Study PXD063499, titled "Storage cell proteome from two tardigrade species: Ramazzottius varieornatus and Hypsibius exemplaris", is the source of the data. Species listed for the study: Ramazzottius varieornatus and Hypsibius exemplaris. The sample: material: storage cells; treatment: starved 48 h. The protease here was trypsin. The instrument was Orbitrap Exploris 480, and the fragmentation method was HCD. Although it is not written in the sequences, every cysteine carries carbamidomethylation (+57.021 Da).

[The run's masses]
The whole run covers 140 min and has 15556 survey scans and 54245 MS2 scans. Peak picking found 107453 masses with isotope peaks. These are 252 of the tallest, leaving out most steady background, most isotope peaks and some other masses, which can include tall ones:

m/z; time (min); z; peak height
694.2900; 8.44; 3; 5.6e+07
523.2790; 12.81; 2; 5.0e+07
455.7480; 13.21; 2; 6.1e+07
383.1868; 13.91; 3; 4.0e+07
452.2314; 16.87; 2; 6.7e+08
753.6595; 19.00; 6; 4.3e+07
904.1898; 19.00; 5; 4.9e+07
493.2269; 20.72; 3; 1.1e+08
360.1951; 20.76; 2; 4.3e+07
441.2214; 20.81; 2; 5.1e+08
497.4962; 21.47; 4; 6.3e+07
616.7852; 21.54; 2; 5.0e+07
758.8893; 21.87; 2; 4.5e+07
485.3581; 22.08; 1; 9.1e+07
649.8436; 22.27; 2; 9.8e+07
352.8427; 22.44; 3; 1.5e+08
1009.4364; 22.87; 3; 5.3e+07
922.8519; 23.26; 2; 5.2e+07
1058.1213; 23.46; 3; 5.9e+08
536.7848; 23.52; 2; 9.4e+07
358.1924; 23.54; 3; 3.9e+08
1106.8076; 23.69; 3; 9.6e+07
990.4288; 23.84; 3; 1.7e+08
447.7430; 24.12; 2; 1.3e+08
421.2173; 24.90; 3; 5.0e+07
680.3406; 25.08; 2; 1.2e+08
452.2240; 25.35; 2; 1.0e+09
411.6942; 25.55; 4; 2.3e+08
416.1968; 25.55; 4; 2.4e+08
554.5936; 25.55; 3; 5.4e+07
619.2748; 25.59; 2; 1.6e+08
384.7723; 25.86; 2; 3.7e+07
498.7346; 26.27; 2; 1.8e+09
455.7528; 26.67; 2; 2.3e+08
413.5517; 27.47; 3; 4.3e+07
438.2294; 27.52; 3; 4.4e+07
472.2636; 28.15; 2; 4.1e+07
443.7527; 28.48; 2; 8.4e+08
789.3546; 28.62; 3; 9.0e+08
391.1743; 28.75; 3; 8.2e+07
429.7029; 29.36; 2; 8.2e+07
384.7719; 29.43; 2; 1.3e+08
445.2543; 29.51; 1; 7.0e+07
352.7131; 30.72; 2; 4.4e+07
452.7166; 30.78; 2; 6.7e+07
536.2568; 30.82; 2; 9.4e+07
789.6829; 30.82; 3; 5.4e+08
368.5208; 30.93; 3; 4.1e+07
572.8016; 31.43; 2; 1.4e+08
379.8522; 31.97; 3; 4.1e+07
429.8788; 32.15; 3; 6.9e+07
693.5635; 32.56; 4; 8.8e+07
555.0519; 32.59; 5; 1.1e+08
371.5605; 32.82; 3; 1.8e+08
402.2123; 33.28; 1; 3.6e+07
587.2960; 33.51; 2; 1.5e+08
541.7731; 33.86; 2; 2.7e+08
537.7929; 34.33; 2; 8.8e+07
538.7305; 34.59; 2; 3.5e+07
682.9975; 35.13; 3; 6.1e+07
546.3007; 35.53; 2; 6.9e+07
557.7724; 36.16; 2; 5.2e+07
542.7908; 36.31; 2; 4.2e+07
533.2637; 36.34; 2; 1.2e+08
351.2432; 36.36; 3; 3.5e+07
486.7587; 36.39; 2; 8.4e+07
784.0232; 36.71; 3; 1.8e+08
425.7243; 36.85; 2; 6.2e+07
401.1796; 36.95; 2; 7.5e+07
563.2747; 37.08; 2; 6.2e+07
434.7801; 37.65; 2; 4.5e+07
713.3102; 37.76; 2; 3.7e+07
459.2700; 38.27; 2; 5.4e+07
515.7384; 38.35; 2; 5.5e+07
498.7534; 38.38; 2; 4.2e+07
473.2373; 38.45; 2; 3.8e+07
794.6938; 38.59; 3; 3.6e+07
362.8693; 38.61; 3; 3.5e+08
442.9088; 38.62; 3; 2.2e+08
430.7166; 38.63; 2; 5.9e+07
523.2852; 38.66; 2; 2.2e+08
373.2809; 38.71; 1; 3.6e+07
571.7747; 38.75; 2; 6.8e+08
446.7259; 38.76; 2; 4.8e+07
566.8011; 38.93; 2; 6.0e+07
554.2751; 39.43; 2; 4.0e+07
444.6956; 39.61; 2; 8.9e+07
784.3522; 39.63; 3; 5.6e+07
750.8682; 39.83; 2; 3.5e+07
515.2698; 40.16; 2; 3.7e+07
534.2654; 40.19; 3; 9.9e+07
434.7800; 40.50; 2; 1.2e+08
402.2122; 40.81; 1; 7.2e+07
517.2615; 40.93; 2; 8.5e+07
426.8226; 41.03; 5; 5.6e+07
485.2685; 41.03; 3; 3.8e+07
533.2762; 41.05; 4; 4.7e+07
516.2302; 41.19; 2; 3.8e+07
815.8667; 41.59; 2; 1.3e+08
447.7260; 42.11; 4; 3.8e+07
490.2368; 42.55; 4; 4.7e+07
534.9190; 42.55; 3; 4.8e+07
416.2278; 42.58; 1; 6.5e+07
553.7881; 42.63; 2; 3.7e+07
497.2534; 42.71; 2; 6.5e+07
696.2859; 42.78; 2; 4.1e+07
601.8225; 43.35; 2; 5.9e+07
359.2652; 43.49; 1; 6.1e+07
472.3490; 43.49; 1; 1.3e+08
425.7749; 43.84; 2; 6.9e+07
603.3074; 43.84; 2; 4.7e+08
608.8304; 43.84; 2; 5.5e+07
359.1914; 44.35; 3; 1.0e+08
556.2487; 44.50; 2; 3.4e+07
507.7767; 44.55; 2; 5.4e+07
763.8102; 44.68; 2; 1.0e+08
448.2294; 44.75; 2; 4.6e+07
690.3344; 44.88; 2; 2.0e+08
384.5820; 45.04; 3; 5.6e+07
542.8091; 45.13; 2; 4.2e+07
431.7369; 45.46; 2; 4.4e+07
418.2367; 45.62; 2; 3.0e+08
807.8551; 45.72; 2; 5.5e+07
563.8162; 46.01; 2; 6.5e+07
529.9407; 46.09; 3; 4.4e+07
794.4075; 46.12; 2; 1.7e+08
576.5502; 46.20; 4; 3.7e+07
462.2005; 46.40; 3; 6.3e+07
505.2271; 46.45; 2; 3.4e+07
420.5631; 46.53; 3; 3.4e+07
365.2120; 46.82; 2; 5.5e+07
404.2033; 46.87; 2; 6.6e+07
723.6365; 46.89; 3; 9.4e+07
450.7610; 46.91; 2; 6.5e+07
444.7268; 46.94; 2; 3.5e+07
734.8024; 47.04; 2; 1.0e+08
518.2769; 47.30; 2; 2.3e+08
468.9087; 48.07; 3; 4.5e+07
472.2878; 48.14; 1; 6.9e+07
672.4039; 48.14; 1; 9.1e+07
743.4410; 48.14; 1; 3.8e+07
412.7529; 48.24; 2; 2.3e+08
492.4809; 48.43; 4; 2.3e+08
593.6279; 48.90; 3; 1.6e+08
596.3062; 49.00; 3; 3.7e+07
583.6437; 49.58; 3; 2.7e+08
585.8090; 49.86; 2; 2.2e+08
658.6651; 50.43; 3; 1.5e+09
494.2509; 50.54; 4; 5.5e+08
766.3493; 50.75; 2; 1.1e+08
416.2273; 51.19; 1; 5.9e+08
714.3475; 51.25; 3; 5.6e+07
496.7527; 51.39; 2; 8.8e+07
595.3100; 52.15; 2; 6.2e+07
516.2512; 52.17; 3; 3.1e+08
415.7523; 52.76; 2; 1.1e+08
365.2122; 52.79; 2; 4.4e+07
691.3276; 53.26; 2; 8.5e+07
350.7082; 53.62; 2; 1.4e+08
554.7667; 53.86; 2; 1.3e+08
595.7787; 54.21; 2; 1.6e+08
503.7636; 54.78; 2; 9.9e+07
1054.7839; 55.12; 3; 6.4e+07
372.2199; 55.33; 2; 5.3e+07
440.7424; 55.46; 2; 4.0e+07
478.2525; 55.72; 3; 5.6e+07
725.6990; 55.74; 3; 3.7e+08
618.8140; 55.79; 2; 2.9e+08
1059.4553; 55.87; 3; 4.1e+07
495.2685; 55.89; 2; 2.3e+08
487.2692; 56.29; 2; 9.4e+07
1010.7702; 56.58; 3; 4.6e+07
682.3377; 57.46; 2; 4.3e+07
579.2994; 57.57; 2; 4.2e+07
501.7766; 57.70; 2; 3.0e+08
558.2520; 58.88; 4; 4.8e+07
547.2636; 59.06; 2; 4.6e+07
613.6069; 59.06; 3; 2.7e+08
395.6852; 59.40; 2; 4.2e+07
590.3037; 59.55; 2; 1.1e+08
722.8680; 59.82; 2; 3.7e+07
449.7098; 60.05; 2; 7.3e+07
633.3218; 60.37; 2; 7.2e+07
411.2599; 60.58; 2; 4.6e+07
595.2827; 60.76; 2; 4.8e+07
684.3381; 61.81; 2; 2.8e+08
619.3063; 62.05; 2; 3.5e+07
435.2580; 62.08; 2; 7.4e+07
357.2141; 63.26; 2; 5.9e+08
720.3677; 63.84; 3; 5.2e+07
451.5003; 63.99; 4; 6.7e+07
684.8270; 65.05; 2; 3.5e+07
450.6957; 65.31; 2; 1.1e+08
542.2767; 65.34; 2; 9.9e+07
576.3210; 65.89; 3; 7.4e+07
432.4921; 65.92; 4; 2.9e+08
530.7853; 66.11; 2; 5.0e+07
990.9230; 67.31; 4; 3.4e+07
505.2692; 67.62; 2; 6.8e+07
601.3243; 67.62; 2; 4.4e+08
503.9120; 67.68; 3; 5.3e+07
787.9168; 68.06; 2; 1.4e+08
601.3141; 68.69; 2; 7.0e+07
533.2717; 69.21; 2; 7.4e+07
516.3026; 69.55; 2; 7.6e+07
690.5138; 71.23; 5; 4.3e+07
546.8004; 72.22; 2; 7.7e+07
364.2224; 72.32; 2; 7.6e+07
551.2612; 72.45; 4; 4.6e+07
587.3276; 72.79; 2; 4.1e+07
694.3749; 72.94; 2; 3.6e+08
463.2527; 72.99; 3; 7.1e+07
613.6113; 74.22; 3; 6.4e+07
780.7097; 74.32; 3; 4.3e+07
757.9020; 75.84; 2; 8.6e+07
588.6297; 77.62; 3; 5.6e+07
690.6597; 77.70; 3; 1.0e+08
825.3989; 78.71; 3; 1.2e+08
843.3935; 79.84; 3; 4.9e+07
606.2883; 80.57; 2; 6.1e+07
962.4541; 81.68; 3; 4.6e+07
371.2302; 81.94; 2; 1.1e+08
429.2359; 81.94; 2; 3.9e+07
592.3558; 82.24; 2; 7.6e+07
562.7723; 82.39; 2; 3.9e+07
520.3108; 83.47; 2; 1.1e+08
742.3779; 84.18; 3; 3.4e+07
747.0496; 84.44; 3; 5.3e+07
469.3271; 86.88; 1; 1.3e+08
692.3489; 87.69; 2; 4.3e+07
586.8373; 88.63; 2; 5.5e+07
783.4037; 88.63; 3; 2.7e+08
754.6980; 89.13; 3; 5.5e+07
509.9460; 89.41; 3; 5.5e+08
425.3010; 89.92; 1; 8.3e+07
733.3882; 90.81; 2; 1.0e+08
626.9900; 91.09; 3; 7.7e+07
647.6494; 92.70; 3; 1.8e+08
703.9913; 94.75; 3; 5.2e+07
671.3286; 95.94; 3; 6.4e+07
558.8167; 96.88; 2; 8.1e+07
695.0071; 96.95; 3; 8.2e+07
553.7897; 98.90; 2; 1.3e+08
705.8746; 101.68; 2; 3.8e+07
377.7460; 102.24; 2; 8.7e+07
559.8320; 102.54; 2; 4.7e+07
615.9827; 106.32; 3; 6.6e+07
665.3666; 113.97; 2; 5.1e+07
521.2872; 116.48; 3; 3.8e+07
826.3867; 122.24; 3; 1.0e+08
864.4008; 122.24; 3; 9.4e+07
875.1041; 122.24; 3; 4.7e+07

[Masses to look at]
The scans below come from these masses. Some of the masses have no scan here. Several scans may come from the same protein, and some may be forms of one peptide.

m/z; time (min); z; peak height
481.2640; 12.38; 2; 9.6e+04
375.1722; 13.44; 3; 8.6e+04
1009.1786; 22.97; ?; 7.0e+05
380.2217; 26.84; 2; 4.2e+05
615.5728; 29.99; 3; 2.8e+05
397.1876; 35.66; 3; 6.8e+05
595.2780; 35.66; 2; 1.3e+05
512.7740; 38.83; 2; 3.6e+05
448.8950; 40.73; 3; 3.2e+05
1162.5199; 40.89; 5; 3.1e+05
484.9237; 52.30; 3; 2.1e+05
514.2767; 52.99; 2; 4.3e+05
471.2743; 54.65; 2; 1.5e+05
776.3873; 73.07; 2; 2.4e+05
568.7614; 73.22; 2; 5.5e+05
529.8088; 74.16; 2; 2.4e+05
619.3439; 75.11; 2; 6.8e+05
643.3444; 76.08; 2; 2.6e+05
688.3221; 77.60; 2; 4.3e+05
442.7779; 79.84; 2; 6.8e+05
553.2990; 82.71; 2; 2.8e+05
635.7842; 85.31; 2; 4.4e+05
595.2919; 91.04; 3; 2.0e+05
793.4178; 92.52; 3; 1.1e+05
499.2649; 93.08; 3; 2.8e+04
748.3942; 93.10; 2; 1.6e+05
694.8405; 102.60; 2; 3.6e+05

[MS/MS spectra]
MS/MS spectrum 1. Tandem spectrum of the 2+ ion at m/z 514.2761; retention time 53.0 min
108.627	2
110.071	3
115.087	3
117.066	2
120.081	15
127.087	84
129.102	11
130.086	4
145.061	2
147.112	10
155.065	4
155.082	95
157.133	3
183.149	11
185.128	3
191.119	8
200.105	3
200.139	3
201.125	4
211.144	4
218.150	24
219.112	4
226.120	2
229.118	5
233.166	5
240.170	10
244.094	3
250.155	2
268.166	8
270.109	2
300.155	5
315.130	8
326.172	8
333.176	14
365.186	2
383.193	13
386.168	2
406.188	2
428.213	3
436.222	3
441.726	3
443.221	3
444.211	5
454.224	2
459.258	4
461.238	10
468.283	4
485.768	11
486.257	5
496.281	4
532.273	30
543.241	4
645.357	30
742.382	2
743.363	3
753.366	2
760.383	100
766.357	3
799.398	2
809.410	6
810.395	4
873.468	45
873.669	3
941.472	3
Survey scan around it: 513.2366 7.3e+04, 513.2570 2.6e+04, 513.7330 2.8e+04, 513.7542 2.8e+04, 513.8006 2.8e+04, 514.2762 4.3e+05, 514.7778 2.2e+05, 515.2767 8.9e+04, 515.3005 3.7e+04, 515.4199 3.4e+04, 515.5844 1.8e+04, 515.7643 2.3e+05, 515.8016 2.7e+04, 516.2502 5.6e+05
Fragment matches: 147.112 = y1 | 218.150 = y2 | 333.176 = y3 | 461.238 = y4 | 532.273 = y5 | 645.357 = y6 | 760.383 = y7 | 873.468 = y8 | 485.768 = y9^2 | 155.082 = b2 | 268.166 = b3 | 383.193 = b4 | 496.281 = b5 | 810.395 = b8 | 129.102 = y1-18 | 130.086 = y1-17 | 200.139 = y2-18 | 201.125 = y2-17 | 443.221 = y4-18 | 444.211 = y4-17 | 742.382 = y7-18 | 743.363 = y7-17 | 250.155 = b3-18 | 365.186 = b4-18 | 127.087 = a2 | 240.170 = a3 | 468.283 = a5 | 157.133 = internal-LA-28 | 183.149 = internal-PI-28 | 185.128 = internal-LA | 200.105 = internal-AQ | 211.144 = internal-PI | 229.118 = internal-ID | 244.094 = internal-QD | 300.155 = internal-DLA | 315.130 = internal-AQD | 326.172 = internal-PID | 386.168 = internal-AQDA | 428.213 = internal-DLAQ
Leading candidate: GPIDLAQDAK
Probability: 0.99
Source protein: Uncharacterized protein (RvY_01083-1, A0A1D1UF25)

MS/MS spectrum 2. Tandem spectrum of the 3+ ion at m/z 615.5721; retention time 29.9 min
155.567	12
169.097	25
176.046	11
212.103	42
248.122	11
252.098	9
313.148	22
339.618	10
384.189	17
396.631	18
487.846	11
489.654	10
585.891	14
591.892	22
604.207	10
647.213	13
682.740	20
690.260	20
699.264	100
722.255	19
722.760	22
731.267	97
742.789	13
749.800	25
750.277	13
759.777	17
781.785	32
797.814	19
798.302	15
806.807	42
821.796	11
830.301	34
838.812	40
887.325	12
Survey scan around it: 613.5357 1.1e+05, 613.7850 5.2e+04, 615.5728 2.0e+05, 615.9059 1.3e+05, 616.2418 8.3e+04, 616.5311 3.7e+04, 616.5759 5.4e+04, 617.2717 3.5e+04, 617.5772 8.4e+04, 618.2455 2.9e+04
Fragment matches: no assignments
Leading candidate: no peptide assigned

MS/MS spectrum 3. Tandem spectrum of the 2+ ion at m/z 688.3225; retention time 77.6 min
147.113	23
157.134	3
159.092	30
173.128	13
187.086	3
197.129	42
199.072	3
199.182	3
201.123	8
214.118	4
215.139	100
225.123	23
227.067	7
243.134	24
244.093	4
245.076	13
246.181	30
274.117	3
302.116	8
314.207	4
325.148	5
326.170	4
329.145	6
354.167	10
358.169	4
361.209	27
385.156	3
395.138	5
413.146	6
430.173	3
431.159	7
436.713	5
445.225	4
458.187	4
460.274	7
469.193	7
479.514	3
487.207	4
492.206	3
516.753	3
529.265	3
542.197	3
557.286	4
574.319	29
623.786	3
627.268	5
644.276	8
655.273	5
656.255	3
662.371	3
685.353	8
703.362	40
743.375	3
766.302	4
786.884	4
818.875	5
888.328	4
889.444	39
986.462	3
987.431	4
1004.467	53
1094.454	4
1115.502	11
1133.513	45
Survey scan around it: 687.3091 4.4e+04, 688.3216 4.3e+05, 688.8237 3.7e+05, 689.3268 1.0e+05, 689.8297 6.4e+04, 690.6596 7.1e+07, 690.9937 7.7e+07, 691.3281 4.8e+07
Fragment matches: 147.113 = y1 | 246.181 = y2 | 361.209 = y3 | 460.274 = y4 | 574.319 = y5 | 703.362 = y6 | 889.444 = y7 | 445.225 = y7^2 | 1004.467 = y8 | 1133.513 = y9 | 243.134 = b2 | 487.207 = b4 | 685.353 = y6-18 | 436.713 = y7-17^2 | 986.462 = y8-18 | 1115.502 = y9-18 | 225.123 = b2-18 | 354.167 = b3-18 | 469.193 = b4-18 | 655.273 = b5-18 | 215.139 = a2 | 214.118 = internal-NV | 227.067 = internal-ED-18 | 244.093 = internal-EN | 245.076 = internal-ED | 274.117 = internal-DW-28 | 302.116 = internal-DW | 329.145 = internal-NVD | 413.146 = internal-EDW-18 | 430.173 = internal-WEN | 431.159 = internal-EDW | 458.187 = internal-ENVD | 159.092 = Imm-W
Leading candidate: ELEDWENVDVK
Probability: 0.99
Source protein: Eukaryotic translation initiation factor 3 subunit A (RvY_14075-1, A0A1D1VQ38)

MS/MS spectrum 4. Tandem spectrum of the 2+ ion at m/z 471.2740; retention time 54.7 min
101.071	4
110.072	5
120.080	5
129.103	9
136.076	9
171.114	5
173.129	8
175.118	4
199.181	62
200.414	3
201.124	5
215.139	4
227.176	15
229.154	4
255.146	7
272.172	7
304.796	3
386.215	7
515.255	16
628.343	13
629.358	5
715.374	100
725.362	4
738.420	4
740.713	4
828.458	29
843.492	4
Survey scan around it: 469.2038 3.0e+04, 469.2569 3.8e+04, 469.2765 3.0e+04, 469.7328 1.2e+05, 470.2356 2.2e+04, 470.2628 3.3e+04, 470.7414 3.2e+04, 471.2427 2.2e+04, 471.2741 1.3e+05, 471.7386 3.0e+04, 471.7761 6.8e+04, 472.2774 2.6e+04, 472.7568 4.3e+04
Fragment matches: 175.118 = y1 | 272.172 = y2 | 386.215 = y3 | 515.255 = y4 | 628.343 = y5 | 715.374 = y6 | 828.458 = y7 | 227.176 = b2 | 255.146 = y2-17 | 199.181 = a2 | 173.129 = internal-LS-28 | 201.124 = internal-LS
Leading candidate: ILSLENPR
Probability: 0.99
Source protein: Uncharacterized protein (RvY_01083-1, A0A1D1UF25)

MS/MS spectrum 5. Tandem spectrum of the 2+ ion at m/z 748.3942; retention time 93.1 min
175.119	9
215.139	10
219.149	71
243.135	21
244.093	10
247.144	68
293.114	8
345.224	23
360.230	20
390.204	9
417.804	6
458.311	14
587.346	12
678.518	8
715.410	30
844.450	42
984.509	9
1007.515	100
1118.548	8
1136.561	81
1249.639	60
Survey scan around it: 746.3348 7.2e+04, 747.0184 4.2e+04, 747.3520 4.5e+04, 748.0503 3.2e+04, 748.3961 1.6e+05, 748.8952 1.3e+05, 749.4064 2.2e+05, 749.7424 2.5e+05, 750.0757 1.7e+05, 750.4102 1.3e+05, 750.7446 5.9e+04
Fragment matches: 175.119 = y1 | 345.224 = y3 | 458.311 = y4 | 587.346 = y5 | 715.410 = y6 | 844.450 = y7 | 1007.515 = y8 | 1136.561 = y9 | 1249.639 = y10 | 247.144 = b2 | 360.230 = b3 | 1118.548 = y9-18 | 219.149 = a2 | 215.139 = internal-LE-28 | 243.135 = internal-LE | 293.114 = internal-EY | 390.204 = internal-FLE
Leading candidate: VFLEYEQEIGIR
Probability: 0.99
Source protein: Sorting nexin (RvY_09665-1, A0A1D1VEM5)

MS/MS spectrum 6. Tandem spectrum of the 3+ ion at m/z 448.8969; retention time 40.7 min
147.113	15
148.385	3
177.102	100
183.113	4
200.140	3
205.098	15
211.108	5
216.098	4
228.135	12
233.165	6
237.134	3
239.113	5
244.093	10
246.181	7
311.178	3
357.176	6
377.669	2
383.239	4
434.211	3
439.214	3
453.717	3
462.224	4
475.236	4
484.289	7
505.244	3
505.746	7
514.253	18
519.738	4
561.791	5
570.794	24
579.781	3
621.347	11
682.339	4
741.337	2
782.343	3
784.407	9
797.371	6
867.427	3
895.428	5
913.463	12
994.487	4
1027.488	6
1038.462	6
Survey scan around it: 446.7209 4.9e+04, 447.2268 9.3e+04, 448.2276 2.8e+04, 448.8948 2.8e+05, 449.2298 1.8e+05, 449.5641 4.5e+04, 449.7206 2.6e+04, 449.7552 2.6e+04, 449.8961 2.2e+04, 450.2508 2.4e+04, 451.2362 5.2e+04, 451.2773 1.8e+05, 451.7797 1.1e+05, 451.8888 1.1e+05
Fragment matches: 147.113 = y1 | 246.181 = y2 | 383.239 = y3 | 484.289 = y4 | 621.347 = y5 | 311.178 = y5^2 | 784.407 = y6 | 913.463 = y7 | 1027.488 = y8 | 514.253 = y8^2 | 570.794 = y9^2 | 205.098 = b2 | 505.244 = y8-18^2 | 561.791 = y9-18^2 | 177.102 = a2 | 200.140 = internal-LN-28 | 216.098 = internal-NE-28 | 228.135 = internal-LN | 237.134 = internal-HV | 239.113 = internal-HT | 244.093 = internal-NE | 357.176 = internal-LNE
Leading candidate: GFLNEYHTHVK
Probability: 0.99
Source protein: Sorting nexin (RvY_09665-1, A0A1D1VEM5)

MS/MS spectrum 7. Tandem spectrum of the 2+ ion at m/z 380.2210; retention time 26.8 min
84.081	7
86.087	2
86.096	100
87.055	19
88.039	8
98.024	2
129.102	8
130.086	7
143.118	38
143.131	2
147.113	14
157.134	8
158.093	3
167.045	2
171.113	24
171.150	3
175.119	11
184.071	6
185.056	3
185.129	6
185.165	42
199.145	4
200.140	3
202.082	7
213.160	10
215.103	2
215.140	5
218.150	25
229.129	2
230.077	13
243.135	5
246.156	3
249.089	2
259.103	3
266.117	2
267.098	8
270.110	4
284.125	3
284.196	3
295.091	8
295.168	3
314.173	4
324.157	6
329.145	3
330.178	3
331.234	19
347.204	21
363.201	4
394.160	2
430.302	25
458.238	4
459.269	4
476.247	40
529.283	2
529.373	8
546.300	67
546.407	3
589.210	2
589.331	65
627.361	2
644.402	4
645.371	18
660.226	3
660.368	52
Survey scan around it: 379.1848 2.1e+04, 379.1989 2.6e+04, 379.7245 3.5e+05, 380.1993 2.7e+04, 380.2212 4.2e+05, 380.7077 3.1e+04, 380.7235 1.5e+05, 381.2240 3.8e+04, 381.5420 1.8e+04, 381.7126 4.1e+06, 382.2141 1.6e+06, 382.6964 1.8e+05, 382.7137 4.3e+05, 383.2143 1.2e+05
Fragment matches: 175.119 = y1 | 246.156 = y2 | 347.204 = y3 | 476.247 = y4 | 589.331 = y5 | 295.168 = y5^2 | 660.368 = y6 | 171.113 = b2 | 284.196 = b3 | 158.093 = y1-17 | 229.129 = y2-17 | 330.178 = y3-17 | 458.238 = y4-18 | 143.118 = a2 | 157.134 = internal-AI-28 | 185.129 = internal-AI | 215.140 = internal-IE-28 | 243.135 = internal-IE | 314.173 = internal-AIE | 86.096 = Imm-L/I
Leading candidate: VAIETAR
Probability: 0.99
Source protein: Eukaryotic translation initiation factor 3 subunit A (RvY_14075-1, A0A1D1VQ38)

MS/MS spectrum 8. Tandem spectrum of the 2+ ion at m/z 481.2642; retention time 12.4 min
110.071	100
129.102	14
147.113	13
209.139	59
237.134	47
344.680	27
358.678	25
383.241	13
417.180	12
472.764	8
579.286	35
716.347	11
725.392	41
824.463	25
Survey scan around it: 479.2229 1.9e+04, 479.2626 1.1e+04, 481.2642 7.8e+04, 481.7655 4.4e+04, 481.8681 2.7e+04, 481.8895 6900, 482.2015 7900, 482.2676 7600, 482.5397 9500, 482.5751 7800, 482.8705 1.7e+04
Fragment matches: 147.113 = y1 | 383.241 = y3 | 725.392 = y6 | 824.463 = y7 | 237.134 = b2 | 579.286 = b5 | 716.347 = b6 | 358.678 = b6^2 | 129.102 = y1-18 | 209.139 = a2 | 110.071 = Imm-H
Leading candidate: HVINDHVK
Probability: 0.90
Source protein: Sorting nexin (RvY_09665-1, A0A1D1VEM5)

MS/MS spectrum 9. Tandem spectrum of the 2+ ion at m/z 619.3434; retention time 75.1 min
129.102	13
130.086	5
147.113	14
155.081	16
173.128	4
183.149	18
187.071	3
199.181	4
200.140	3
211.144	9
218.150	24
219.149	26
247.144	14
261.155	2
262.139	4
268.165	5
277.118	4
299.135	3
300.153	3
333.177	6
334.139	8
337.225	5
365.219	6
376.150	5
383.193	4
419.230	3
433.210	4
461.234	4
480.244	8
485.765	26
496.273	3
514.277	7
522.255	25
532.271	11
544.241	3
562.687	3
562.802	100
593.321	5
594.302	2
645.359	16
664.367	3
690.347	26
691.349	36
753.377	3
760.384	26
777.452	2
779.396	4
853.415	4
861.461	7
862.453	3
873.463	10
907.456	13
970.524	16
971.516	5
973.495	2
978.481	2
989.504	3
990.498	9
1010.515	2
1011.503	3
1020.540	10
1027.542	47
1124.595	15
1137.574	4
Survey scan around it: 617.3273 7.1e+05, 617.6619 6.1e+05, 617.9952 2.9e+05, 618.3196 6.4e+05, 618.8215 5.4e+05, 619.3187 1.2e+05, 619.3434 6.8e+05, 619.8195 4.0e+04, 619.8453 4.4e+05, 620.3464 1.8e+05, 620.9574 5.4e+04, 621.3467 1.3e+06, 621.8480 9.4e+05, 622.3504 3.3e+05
Relative to scan 1, this peptide measures about 210.13 Da heavier. Shared peaks include that scan's y2, y3, y4, y5, y6, y7, y8 and y9^2. Moved by the same mass: scan 1's b2 to 365.219 (b4 here), b8 to 1020.540 (b10 here).
Fragment matches: 147.113 = y1 | 218.150 = y2 | 333.177 = y3 | 461.234 = y4 | 532.271 = y5 | 645.359 = y6 | 760.384 = y7 | 873.463 = y8 | 970.524 = y9 | 485.765 = y9^2 | 1027.542 = y10 | 514.277 = y10^2 | 1124.595 = y11 | 562.802 = y11^2 | 211.144 = b2 | 268.165 = b3 | 365.219 = b4 | 777.452 = b8 | 1020.540 = b10 | 129.102 = y1-18 | 130.086 = y1-17 | 200.140 = y2-18 | 1010.515 = y10-17 | 183.149 = a2 | 337.225 = a4 | 155.081 = internal-PG | 187.071 = internal-DA | 383.193 = internal-GPID | 480.244 = internal-PGPID
Leading candidate: IPGPIDLAQDAK
Probability: 0.99
Source protein: Uncharacterized protein (RvY_01083-1, A0A1D1UF25)

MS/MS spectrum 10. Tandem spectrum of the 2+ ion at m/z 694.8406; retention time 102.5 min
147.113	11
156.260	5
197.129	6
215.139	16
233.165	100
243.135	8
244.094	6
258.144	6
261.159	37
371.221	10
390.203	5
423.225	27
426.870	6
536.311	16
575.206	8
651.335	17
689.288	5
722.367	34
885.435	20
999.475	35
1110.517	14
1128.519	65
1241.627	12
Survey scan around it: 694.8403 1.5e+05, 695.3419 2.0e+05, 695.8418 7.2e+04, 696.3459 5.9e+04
Fragment matches: 147.113 = y1 | 423.225 = y3 | 536.311 = y4 | 651.335 = y5 | 722.367 = y6 | 885.435 = y7 | 999.475 = y8 | 1128.519 = y9 | 261.159 = b2 | 390.203 = b3 | 258.144 = y2-18 | 1110.517 = y9-18 | 233.165 = a2 | 215.139 = internal-LE-28 | 243.135 = internal-LE | 244.094 = internal-EN
Leading candidate: FLENYADIFEK
Probability: 0.99
Source protein: Sorting nexin (RvY_09665-1, A0A1D1VEM5)

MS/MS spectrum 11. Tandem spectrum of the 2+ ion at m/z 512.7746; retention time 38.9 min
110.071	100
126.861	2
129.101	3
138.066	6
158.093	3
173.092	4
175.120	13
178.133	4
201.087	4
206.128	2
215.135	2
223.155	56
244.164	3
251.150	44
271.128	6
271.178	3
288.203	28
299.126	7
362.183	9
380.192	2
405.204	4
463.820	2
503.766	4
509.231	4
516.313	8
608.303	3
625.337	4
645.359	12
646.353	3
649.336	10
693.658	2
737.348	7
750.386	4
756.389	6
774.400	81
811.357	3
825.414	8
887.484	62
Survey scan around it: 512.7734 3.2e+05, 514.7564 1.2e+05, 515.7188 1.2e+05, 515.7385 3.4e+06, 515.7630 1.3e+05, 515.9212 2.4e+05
Fragment matches: 175.120 = y1 | 288.203 = y2 | 516.313 = y4 | 645.359 = y5 | 774.400 = y6 | 887.484 = y7 | 251.150 = b2 | 380.192 = b3 | 509.231 = b4 | 608.303 = b5 | 737.348 = b6 | 158.093 = y1-17 | 271.178 = y2-17 | 756.389 = y6-18 | 362.183 = b3-18 | 223.155 = a2 | 503.766 = precursor-18^2 | 110.071 = Imm-H
Leading candidate: HLEEVELR
Probability: 0.99
Source protein: Eukaryotic translation initiation factor 3 subunit A (RvY_14075-1, A0A1D1VQ38)

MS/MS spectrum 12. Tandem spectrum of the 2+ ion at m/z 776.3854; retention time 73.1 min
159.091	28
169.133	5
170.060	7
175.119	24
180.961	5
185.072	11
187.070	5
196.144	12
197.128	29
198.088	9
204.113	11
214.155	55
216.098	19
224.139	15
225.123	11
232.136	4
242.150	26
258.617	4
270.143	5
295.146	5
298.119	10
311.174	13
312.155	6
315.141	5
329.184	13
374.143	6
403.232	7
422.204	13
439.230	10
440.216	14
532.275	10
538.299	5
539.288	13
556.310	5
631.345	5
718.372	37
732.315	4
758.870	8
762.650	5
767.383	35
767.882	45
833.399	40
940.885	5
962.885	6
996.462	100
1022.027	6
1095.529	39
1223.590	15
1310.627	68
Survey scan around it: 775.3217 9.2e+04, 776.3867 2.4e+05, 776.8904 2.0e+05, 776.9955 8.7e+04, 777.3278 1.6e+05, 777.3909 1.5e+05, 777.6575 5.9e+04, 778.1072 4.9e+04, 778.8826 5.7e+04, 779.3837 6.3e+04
Fragment matches: 175.119 = y1 | 403.232 = y3 | 532.275 = y4 | 631.345 = y5 | 718.372 = y6 | 833.399 = y7 | 996.462 = y8 | 1095.529 = y9 | 1223.590 = y10 | 1310.627 = y11 | 242.150 = b2 | 329.184 = b3 | 556.310 = b5 | 224.139 = b2-18 | 225.123 = b2-17 | 311.174 = b3-18 | 312.155 = b3-17 | 439.230 = b4-18 | 440.216 = b4-17 | 538.299 = b5-18 | 539.288 = b5-17 | 214.155 = a2 | 767.383 = precursor-18^2 | 767.882 = precursor-17^2 | 198.088 = internal-SQ-18 | 216.098 = internal-SQ
Leading candidate: QLSQVYDSVEIDR
Probability: 0.99
Source protein: Eukaryotic translation initiation factor 3 subunit A (RvY_14075-1, A0A1D1VQ38)

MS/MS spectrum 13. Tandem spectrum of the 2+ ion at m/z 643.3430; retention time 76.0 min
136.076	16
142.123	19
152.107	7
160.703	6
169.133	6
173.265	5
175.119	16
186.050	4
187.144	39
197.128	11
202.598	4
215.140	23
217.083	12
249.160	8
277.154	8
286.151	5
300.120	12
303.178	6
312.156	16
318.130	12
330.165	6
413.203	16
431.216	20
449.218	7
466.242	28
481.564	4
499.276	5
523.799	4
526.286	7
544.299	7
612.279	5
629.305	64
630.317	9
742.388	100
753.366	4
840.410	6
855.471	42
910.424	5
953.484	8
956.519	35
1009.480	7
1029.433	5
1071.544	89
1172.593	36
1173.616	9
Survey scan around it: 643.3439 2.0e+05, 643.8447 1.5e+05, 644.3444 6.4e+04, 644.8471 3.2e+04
Fragment matches: 175.119 = y1 | 303.178 = y2 | 466.242 = y3 | 629.305 = y4 | 742.388 = y5 | 855.471 = y6 | 956.519 = y7 | 1071.544 = y8 | 1172.593 = y9 | 215.140 = b2 | 330.165 = b3 | 431.216 = b4 | 544.299 = b5 | 286.151 = y2-17 | 449.218 = y3-17 | 612.279 = y4-17 | 197.128 = b2-18 | 312.156 = b3-18 | 413.203 = b4-18 | 526.286 = b5-18 | 187.144 = a2 | 217.083 = internal-TD | 249.160 = internal-LY-28 | 277.154 = internal-LY | 300.120 = internal-TDT-18 | 318.130 = internal-TDT | 136.076 = Imm-Y
Leading candidate: LTDTLLYYQR
Probability: 0.99
Source protein: Sorting nexin (RvY_09665-1, A0A1D1VEM5)

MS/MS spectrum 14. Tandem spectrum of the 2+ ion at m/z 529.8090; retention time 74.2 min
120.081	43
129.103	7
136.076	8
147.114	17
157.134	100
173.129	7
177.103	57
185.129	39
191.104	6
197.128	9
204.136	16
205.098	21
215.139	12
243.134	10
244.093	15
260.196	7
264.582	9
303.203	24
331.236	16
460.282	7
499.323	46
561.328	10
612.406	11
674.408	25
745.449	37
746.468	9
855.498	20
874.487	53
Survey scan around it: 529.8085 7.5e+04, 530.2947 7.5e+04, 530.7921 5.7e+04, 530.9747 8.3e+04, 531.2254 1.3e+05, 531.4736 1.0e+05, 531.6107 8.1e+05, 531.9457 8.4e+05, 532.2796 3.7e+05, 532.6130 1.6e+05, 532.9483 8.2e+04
Fragment matches: 147.114 = y1 | 260.196 = y2 | 331.236 = y3 | 460.282 = y4 | 561.328 = y5 | 674.408 = y6 | 745.449 = y7 | 874.487 = y8 | 185.129 = b2 | 129.103 = y1-18 | 157.134 = a2 | 197.128 = internal-LT-18 | 215.139 = internal-LT | 243.134 = internal-LE
Leading candidate: ALEALTEAIK
Probability: 0.99
Source protein: Eukaryotic translation initiation factor 3 subunit A (RvY_14075-1, A0A1D1VQ38)

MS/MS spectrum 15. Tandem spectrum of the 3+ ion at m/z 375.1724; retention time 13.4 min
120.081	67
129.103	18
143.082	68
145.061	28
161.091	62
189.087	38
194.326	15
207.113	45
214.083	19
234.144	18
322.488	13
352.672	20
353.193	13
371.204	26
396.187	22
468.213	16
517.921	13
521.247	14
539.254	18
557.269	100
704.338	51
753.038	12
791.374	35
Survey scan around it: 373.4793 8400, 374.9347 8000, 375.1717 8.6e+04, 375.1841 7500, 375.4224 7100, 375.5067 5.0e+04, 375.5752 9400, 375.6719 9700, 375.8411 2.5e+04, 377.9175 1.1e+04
Fragment matches: 234.144 = y2 | 371.204 = y3 | 557.269 = y5 | 704.338 = y6 | 352.672 = y6^2 | 791.374 = y7 | 396.187 = y7^2 | 468.213 = y9^2 | 189.087 = b2 | 129.103 = y1-18 | 353.193 = y3-18 | 539.254 = y5-18 | 161.091 = a2 | 145.061 = internal-GS | 120.081 = Imm-F
Leading candidate: STGSSFGEHSK
Probability: 0.99
Source protein: COP9 signalosome complex subunit 6 (RvY_12915-1, A0A1D1VL33)

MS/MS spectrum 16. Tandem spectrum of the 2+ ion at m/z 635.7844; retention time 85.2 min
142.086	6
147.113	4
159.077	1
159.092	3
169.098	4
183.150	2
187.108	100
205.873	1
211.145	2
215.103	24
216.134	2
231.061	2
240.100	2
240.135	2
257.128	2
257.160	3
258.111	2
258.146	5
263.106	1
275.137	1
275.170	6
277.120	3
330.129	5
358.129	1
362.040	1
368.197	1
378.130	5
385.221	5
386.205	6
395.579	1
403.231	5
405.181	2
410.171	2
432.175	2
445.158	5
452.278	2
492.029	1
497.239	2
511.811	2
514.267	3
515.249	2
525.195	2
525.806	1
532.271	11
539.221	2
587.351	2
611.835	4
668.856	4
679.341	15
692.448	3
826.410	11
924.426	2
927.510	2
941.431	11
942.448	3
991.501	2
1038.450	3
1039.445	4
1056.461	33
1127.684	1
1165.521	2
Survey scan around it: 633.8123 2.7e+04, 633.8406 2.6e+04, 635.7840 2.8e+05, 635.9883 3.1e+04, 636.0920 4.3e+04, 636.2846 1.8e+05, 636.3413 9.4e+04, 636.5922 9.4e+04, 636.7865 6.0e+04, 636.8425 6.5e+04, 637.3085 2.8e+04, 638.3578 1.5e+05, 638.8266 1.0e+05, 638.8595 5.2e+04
Fragment matches: 147.113 = y1 | 275.170 = y2 | 403.231 = y3 | 532.271 = y4 | 679.341 = y5 | 826.410 = y6 | 941.431 = y7 | 1056.461 = y8 | 215.103 = b2 | 330.129 = b3 | 445.158 = b4 | 257.160 = y2-18 | 258.146 = y2-17 | 385.221 = y3-18 | 386.205 = y3-17 | 514.267 = y4-18 | 515.249 = y4-17 | 1038.450 = y8-18 | 1039.445 = y8-17 | 187.108 = a2 | 231.061 = internal-DD | 277.120 = internal-FE | 378.130 = internal-DDF | 410.171 = internal-DFF | 525.195 = internal-DDFF
Leading candidate: DVDDFFEQQK
Probability: 0.99
Source protein: Sorting nexin (RvY_09665-1, A0A1D1VEM5)

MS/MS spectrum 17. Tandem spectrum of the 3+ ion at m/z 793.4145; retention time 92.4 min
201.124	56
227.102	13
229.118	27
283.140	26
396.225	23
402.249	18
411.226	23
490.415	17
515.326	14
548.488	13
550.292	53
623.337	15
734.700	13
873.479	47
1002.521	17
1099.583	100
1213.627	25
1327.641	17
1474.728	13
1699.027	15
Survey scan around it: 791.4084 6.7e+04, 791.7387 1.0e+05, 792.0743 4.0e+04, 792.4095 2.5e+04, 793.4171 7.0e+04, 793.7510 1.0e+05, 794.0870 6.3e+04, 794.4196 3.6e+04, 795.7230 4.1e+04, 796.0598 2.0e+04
Fragment matches: 402.249 = y3 | 515.326 = y4 | 873.479 = y7 | 1002.521 = y8 | 1099.583 = y9 | 550.292 = y9^2 | 1213.627 = y10 | 1327.641 = y11 | 229.118 = b2 | 411.226 = b4-18 | 201.124 = a2 | 227.102 = internal-PE | 283.140 = internal-PNA | 396.225 = internal-PNAI
Leading candidate: EVVTPNAINLNNPETQELNLR
Probability: 0.90
Source protein: Eukaryotic translation initiation factor 3 subunit A (RvY_14075-1, A0A1D1VQ38)

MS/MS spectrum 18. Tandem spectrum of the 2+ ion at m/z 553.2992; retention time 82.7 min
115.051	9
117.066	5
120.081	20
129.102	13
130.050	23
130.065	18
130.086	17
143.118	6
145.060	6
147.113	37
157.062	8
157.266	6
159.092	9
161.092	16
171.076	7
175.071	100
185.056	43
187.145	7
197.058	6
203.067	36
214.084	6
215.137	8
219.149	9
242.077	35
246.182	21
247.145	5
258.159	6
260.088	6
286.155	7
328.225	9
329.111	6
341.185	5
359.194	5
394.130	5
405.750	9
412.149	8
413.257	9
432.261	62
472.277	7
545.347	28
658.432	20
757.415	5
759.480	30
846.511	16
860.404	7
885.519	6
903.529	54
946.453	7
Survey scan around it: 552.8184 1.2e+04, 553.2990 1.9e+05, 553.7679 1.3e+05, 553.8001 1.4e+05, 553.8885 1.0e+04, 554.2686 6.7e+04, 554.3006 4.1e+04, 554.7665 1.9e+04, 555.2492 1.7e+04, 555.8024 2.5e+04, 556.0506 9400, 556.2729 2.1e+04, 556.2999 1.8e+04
Fragment matches: 147.113 = y1 | 246.182 = y2 | 432.261 = y3 | 545.347 = y4 | 658.432 = y5 | 759.480 = y6 | 846.511 = y7 | 903.529 = y8 | 203.067 = b2 | 260.088 = b3 | 129.102 = y1-18 | 130.086 = y1-17 | 885.519 = y8-18 | 185.056 = b2-18 | 242.077 = b3-18 | 329.111 = b4-18 | 175.071 = a2 | 117.066 = internal-SG-28 | 145.060 = internal-SG | 258.159 = internal-WV-28 | 286.155 = internal-WV | 328.225 = internal-TLI | 359.194 = internal-GSTL | 413.257 = internal-LIW | 159.092 = Imm-W
Leading candidate: DSGSTLIWVK
Probability: 0.99
Source protein: Sodium/potassium-transporting ATPase subunit beta (RvY_15024-1, A0A1D1VTF0)

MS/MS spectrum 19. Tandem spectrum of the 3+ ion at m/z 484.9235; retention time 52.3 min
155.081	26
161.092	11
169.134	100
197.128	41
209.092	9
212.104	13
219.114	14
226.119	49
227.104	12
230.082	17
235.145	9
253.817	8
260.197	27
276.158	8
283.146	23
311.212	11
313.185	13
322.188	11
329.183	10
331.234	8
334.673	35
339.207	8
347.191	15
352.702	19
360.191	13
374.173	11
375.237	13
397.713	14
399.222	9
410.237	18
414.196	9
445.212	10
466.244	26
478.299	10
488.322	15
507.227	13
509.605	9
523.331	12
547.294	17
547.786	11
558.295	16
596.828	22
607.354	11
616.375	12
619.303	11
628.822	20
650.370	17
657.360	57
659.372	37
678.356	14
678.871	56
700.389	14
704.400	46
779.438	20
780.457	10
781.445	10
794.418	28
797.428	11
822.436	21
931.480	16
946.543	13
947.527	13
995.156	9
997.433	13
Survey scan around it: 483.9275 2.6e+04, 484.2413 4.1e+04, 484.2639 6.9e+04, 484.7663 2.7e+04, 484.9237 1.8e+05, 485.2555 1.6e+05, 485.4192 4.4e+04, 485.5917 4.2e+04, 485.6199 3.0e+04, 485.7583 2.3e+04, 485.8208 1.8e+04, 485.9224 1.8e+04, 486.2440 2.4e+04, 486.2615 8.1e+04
Fragment matches: 260.197 = y2 | 331.234 = y3 | 478.299 = y4 | 607.354 = y5 | 704.400 = y6 | 352.702 = y6^2 | 946.543 = y8 | 547.294 = y9^2 | 628.822 = y10^2 | 678.356 = y11^2 | 197.128 = b2 | 360.191 = b3 | 507.227 = b4 | 169.134 = a2 | 374.173 = internal-PEF | 445.212 = internal-PEFA | 558.295 = internal-PEFAL
Leading candidate: PVYM[+15.9949]NKPEFALK
Probability: 0.99
Source protein: Eukaryotic translation initiation factor 3 subunit A (RvY_14075-1, A0A1D1VQ38)

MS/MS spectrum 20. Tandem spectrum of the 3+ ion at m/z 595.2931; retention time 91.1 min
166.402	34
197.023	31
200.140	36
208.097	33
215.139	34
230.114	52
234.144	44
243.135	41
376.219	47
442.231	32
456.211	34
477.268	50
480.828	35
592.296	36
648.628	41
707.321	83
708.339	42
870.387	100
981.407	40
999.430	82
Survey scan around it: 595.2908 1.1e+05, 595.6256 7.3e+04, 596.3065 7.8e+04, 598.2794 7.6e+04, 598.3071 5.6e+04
Fragment matches: 234.144 = y2 | 376.219 = y4 | 477.268 = y5 | 592.296 = y6 | 707.321 = y7 | 870.387 = y8 | 999.430 = y9 | 230.114 = b2 | 215.139 = internal-LE-28 | 243.135 = internal-LE
Leading candidate: TQLESLLEYDDTAASK
Probability: 0.99
Source protein: Eukaryotic translation initiation factor 3 subunit A (RvY_14075-1, A0A1D1VQ38)

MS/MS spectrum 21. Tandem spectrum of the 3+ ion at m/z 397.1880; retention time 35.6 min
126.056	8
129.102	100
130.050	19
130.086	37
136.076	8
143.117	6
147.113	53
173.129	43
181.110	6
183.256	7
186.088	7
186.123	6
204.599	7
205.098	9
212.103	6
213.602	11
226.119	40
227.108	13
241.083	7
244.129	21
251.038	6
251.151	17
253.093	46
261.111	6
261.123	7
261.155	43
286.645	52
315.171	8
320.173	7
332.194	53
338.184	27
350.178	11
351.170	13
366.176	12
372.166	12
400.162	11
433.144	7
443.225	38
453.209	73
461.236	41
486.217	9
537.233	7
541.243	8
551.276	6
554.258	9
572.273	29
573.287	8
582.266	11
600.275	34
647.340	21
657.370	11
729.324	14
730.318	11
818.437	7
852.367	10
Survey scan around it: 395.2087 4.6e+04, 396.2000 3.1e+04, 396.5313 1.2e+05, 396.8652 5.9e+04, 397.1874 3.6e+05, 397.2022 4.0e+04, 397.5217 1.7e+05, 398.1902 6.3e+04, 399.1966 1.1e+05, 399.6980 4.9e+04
Fragment matches: 147.113 = y1 | 261.155 = y2 | 332.194 = y3 | 461.236 = y4 | 852.367 = y7 | 338.184 = b3 | 453.209 = b4 | 227.108 = b4^2 | 600.275 = b5 | 729.324 = b6 | 129.102 = y1-18 | 130.086 = y1-17 | 244.129 = y2-17 | 315.171 = y3-17 | 443.225 = y4-18 | 572.273 = y5-18 | 486.217 = y8-18^2 | 320.173 = b3-18 | 582.266 = b5-18 | 173.129 = a2 | 186.088 = internal-AN | 251.151 = internal-LH | 253.093 = internal-HD | 366.176 = internal-LHD | 400.162 = internal-HDF
Leading candidate: SLHDFEEANK
Probability: 0.99
Source protein: Sorting nexin (RvY_09665-1, A0A1D1VEM5)

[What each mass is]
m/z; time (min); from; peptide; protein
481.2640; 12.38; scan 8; HVINDHVK; Sorting nexin (A0A1D1VEM5)
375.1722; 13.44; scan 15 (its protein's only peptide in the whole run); STGSSFGEHSK; COP9 signalosome complex subunit 6 (A0A1D1VL33) (rests on one peptide)
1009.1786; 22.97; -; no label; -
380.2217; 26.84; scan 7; VAIETAR; Eukaryotic translation initiation factor 3 subunit A (A0A1D1VQ38)
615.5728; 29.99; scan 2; no label; -
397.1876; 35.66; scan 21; SLHDFEEANK; Sorting nexin (A0A1D1VEM5)
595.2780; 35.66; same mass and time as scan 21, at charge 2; SLHDFEEANK; Sorting nexin (A0A1D1VEM5)
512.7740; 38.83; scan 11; HLEEVELR; Eukaryotic translation initiation factor 3 subunit A (A0A1D1VQ38)
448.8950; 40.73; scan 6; GFLNEYHTHVK; Sorting nexin (A0A1D1VEM5)
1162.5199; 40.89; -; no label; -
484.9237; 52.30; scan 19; PVYM[+15.9949]NKPEFALK; Eukaryotic translation initiation factor 3 subunit A (A0A1D1VQ38)
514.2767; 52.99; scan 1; GPIDLAQDAK; Uncharacterized protein (A0A1D1UF25)
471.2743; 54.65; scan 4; ILSLENPR; Uncharacterized protein (A0A1D1UF25)
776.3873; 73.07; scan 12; QLSQVYDSVEIDR; Eukaryotic translation initiation factor 3 subunit A (A0A1D1VQ38)
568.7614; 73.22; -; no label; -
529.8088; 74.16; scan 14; ALEALTEAIK; Eukaryotic translation initiation factor 3 subunit A (A0A1D1VQ38)
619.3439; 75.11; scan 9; IPGPIDLAQDAK; Uncharacterized protein (A0A1D1UF25)
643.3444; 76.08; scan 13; LTDTLLYYQR; Sorting nexin (A0A1D1VEM5)
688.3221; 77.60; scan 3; ELEDWENVDVK; Eukaryotic translation initiation factor 3 subunit A (A0A1D1VQ38)
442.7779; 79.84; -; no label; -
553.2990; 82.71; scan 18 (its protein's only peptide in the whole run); DSGSTLIWVK; Sodium/potassium-transporting ATPase subunit beta (A0A1D1VTF0) (rests on one peptide)
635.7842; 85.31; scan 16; DVDDFFEQQK; Sorting nexin (A0A1D1VEM5)
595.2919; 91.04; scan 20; TQLESLLEYDDTAASK; Eukaryotic translation initiation factor 3 subunit A (A0A1D1VQ38)
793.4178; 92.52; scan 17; EVVTPNAINLNNPETQELNLR; Eukaryotic translation initiation factor 3 subunit A (A0A1D1VQ38)
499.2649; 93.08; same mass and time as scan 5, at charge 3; VFLEYEQEIGIR; Sorting nexin (A0A1D1VEM5)
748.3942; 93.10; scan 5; VFLEYEQEIGIR; Sorting nexin (A0A1D1VEM5)
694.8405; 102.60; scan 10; FLENYADIFEK; Sorting nexin (A0A1D1VEM5)

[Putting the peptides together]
- Scans 1, 4 and 9: 3 peptides of Uncharacterized protein (RvY_01083-1, A0A1D1UF25). These scans cover residues 22-33 and 51-58 of its 218 residues.
- Scans 3, 7, 11, 12, 14, 17, 19 and 20: 8 peptides of Eukaryotic translation initiation factor 3 subunit A (RvY_14075-1, A0A1D1VQ38). These scans cover residues 2-13, 27-36, 220-240, 345-360, 450-462, 478-484, 667-677 and 716-723 of its 1036 residues.
- Scans 5, 6, 8, 10, 13, 16 and 21: 7 peptides of Sorting nexin (RvY_09665-1, A0A1D1VEM5). These scans cover residues 165-176, 205-225, 240-247, 266-276, 292-301 and 316-325 of its 409 residues.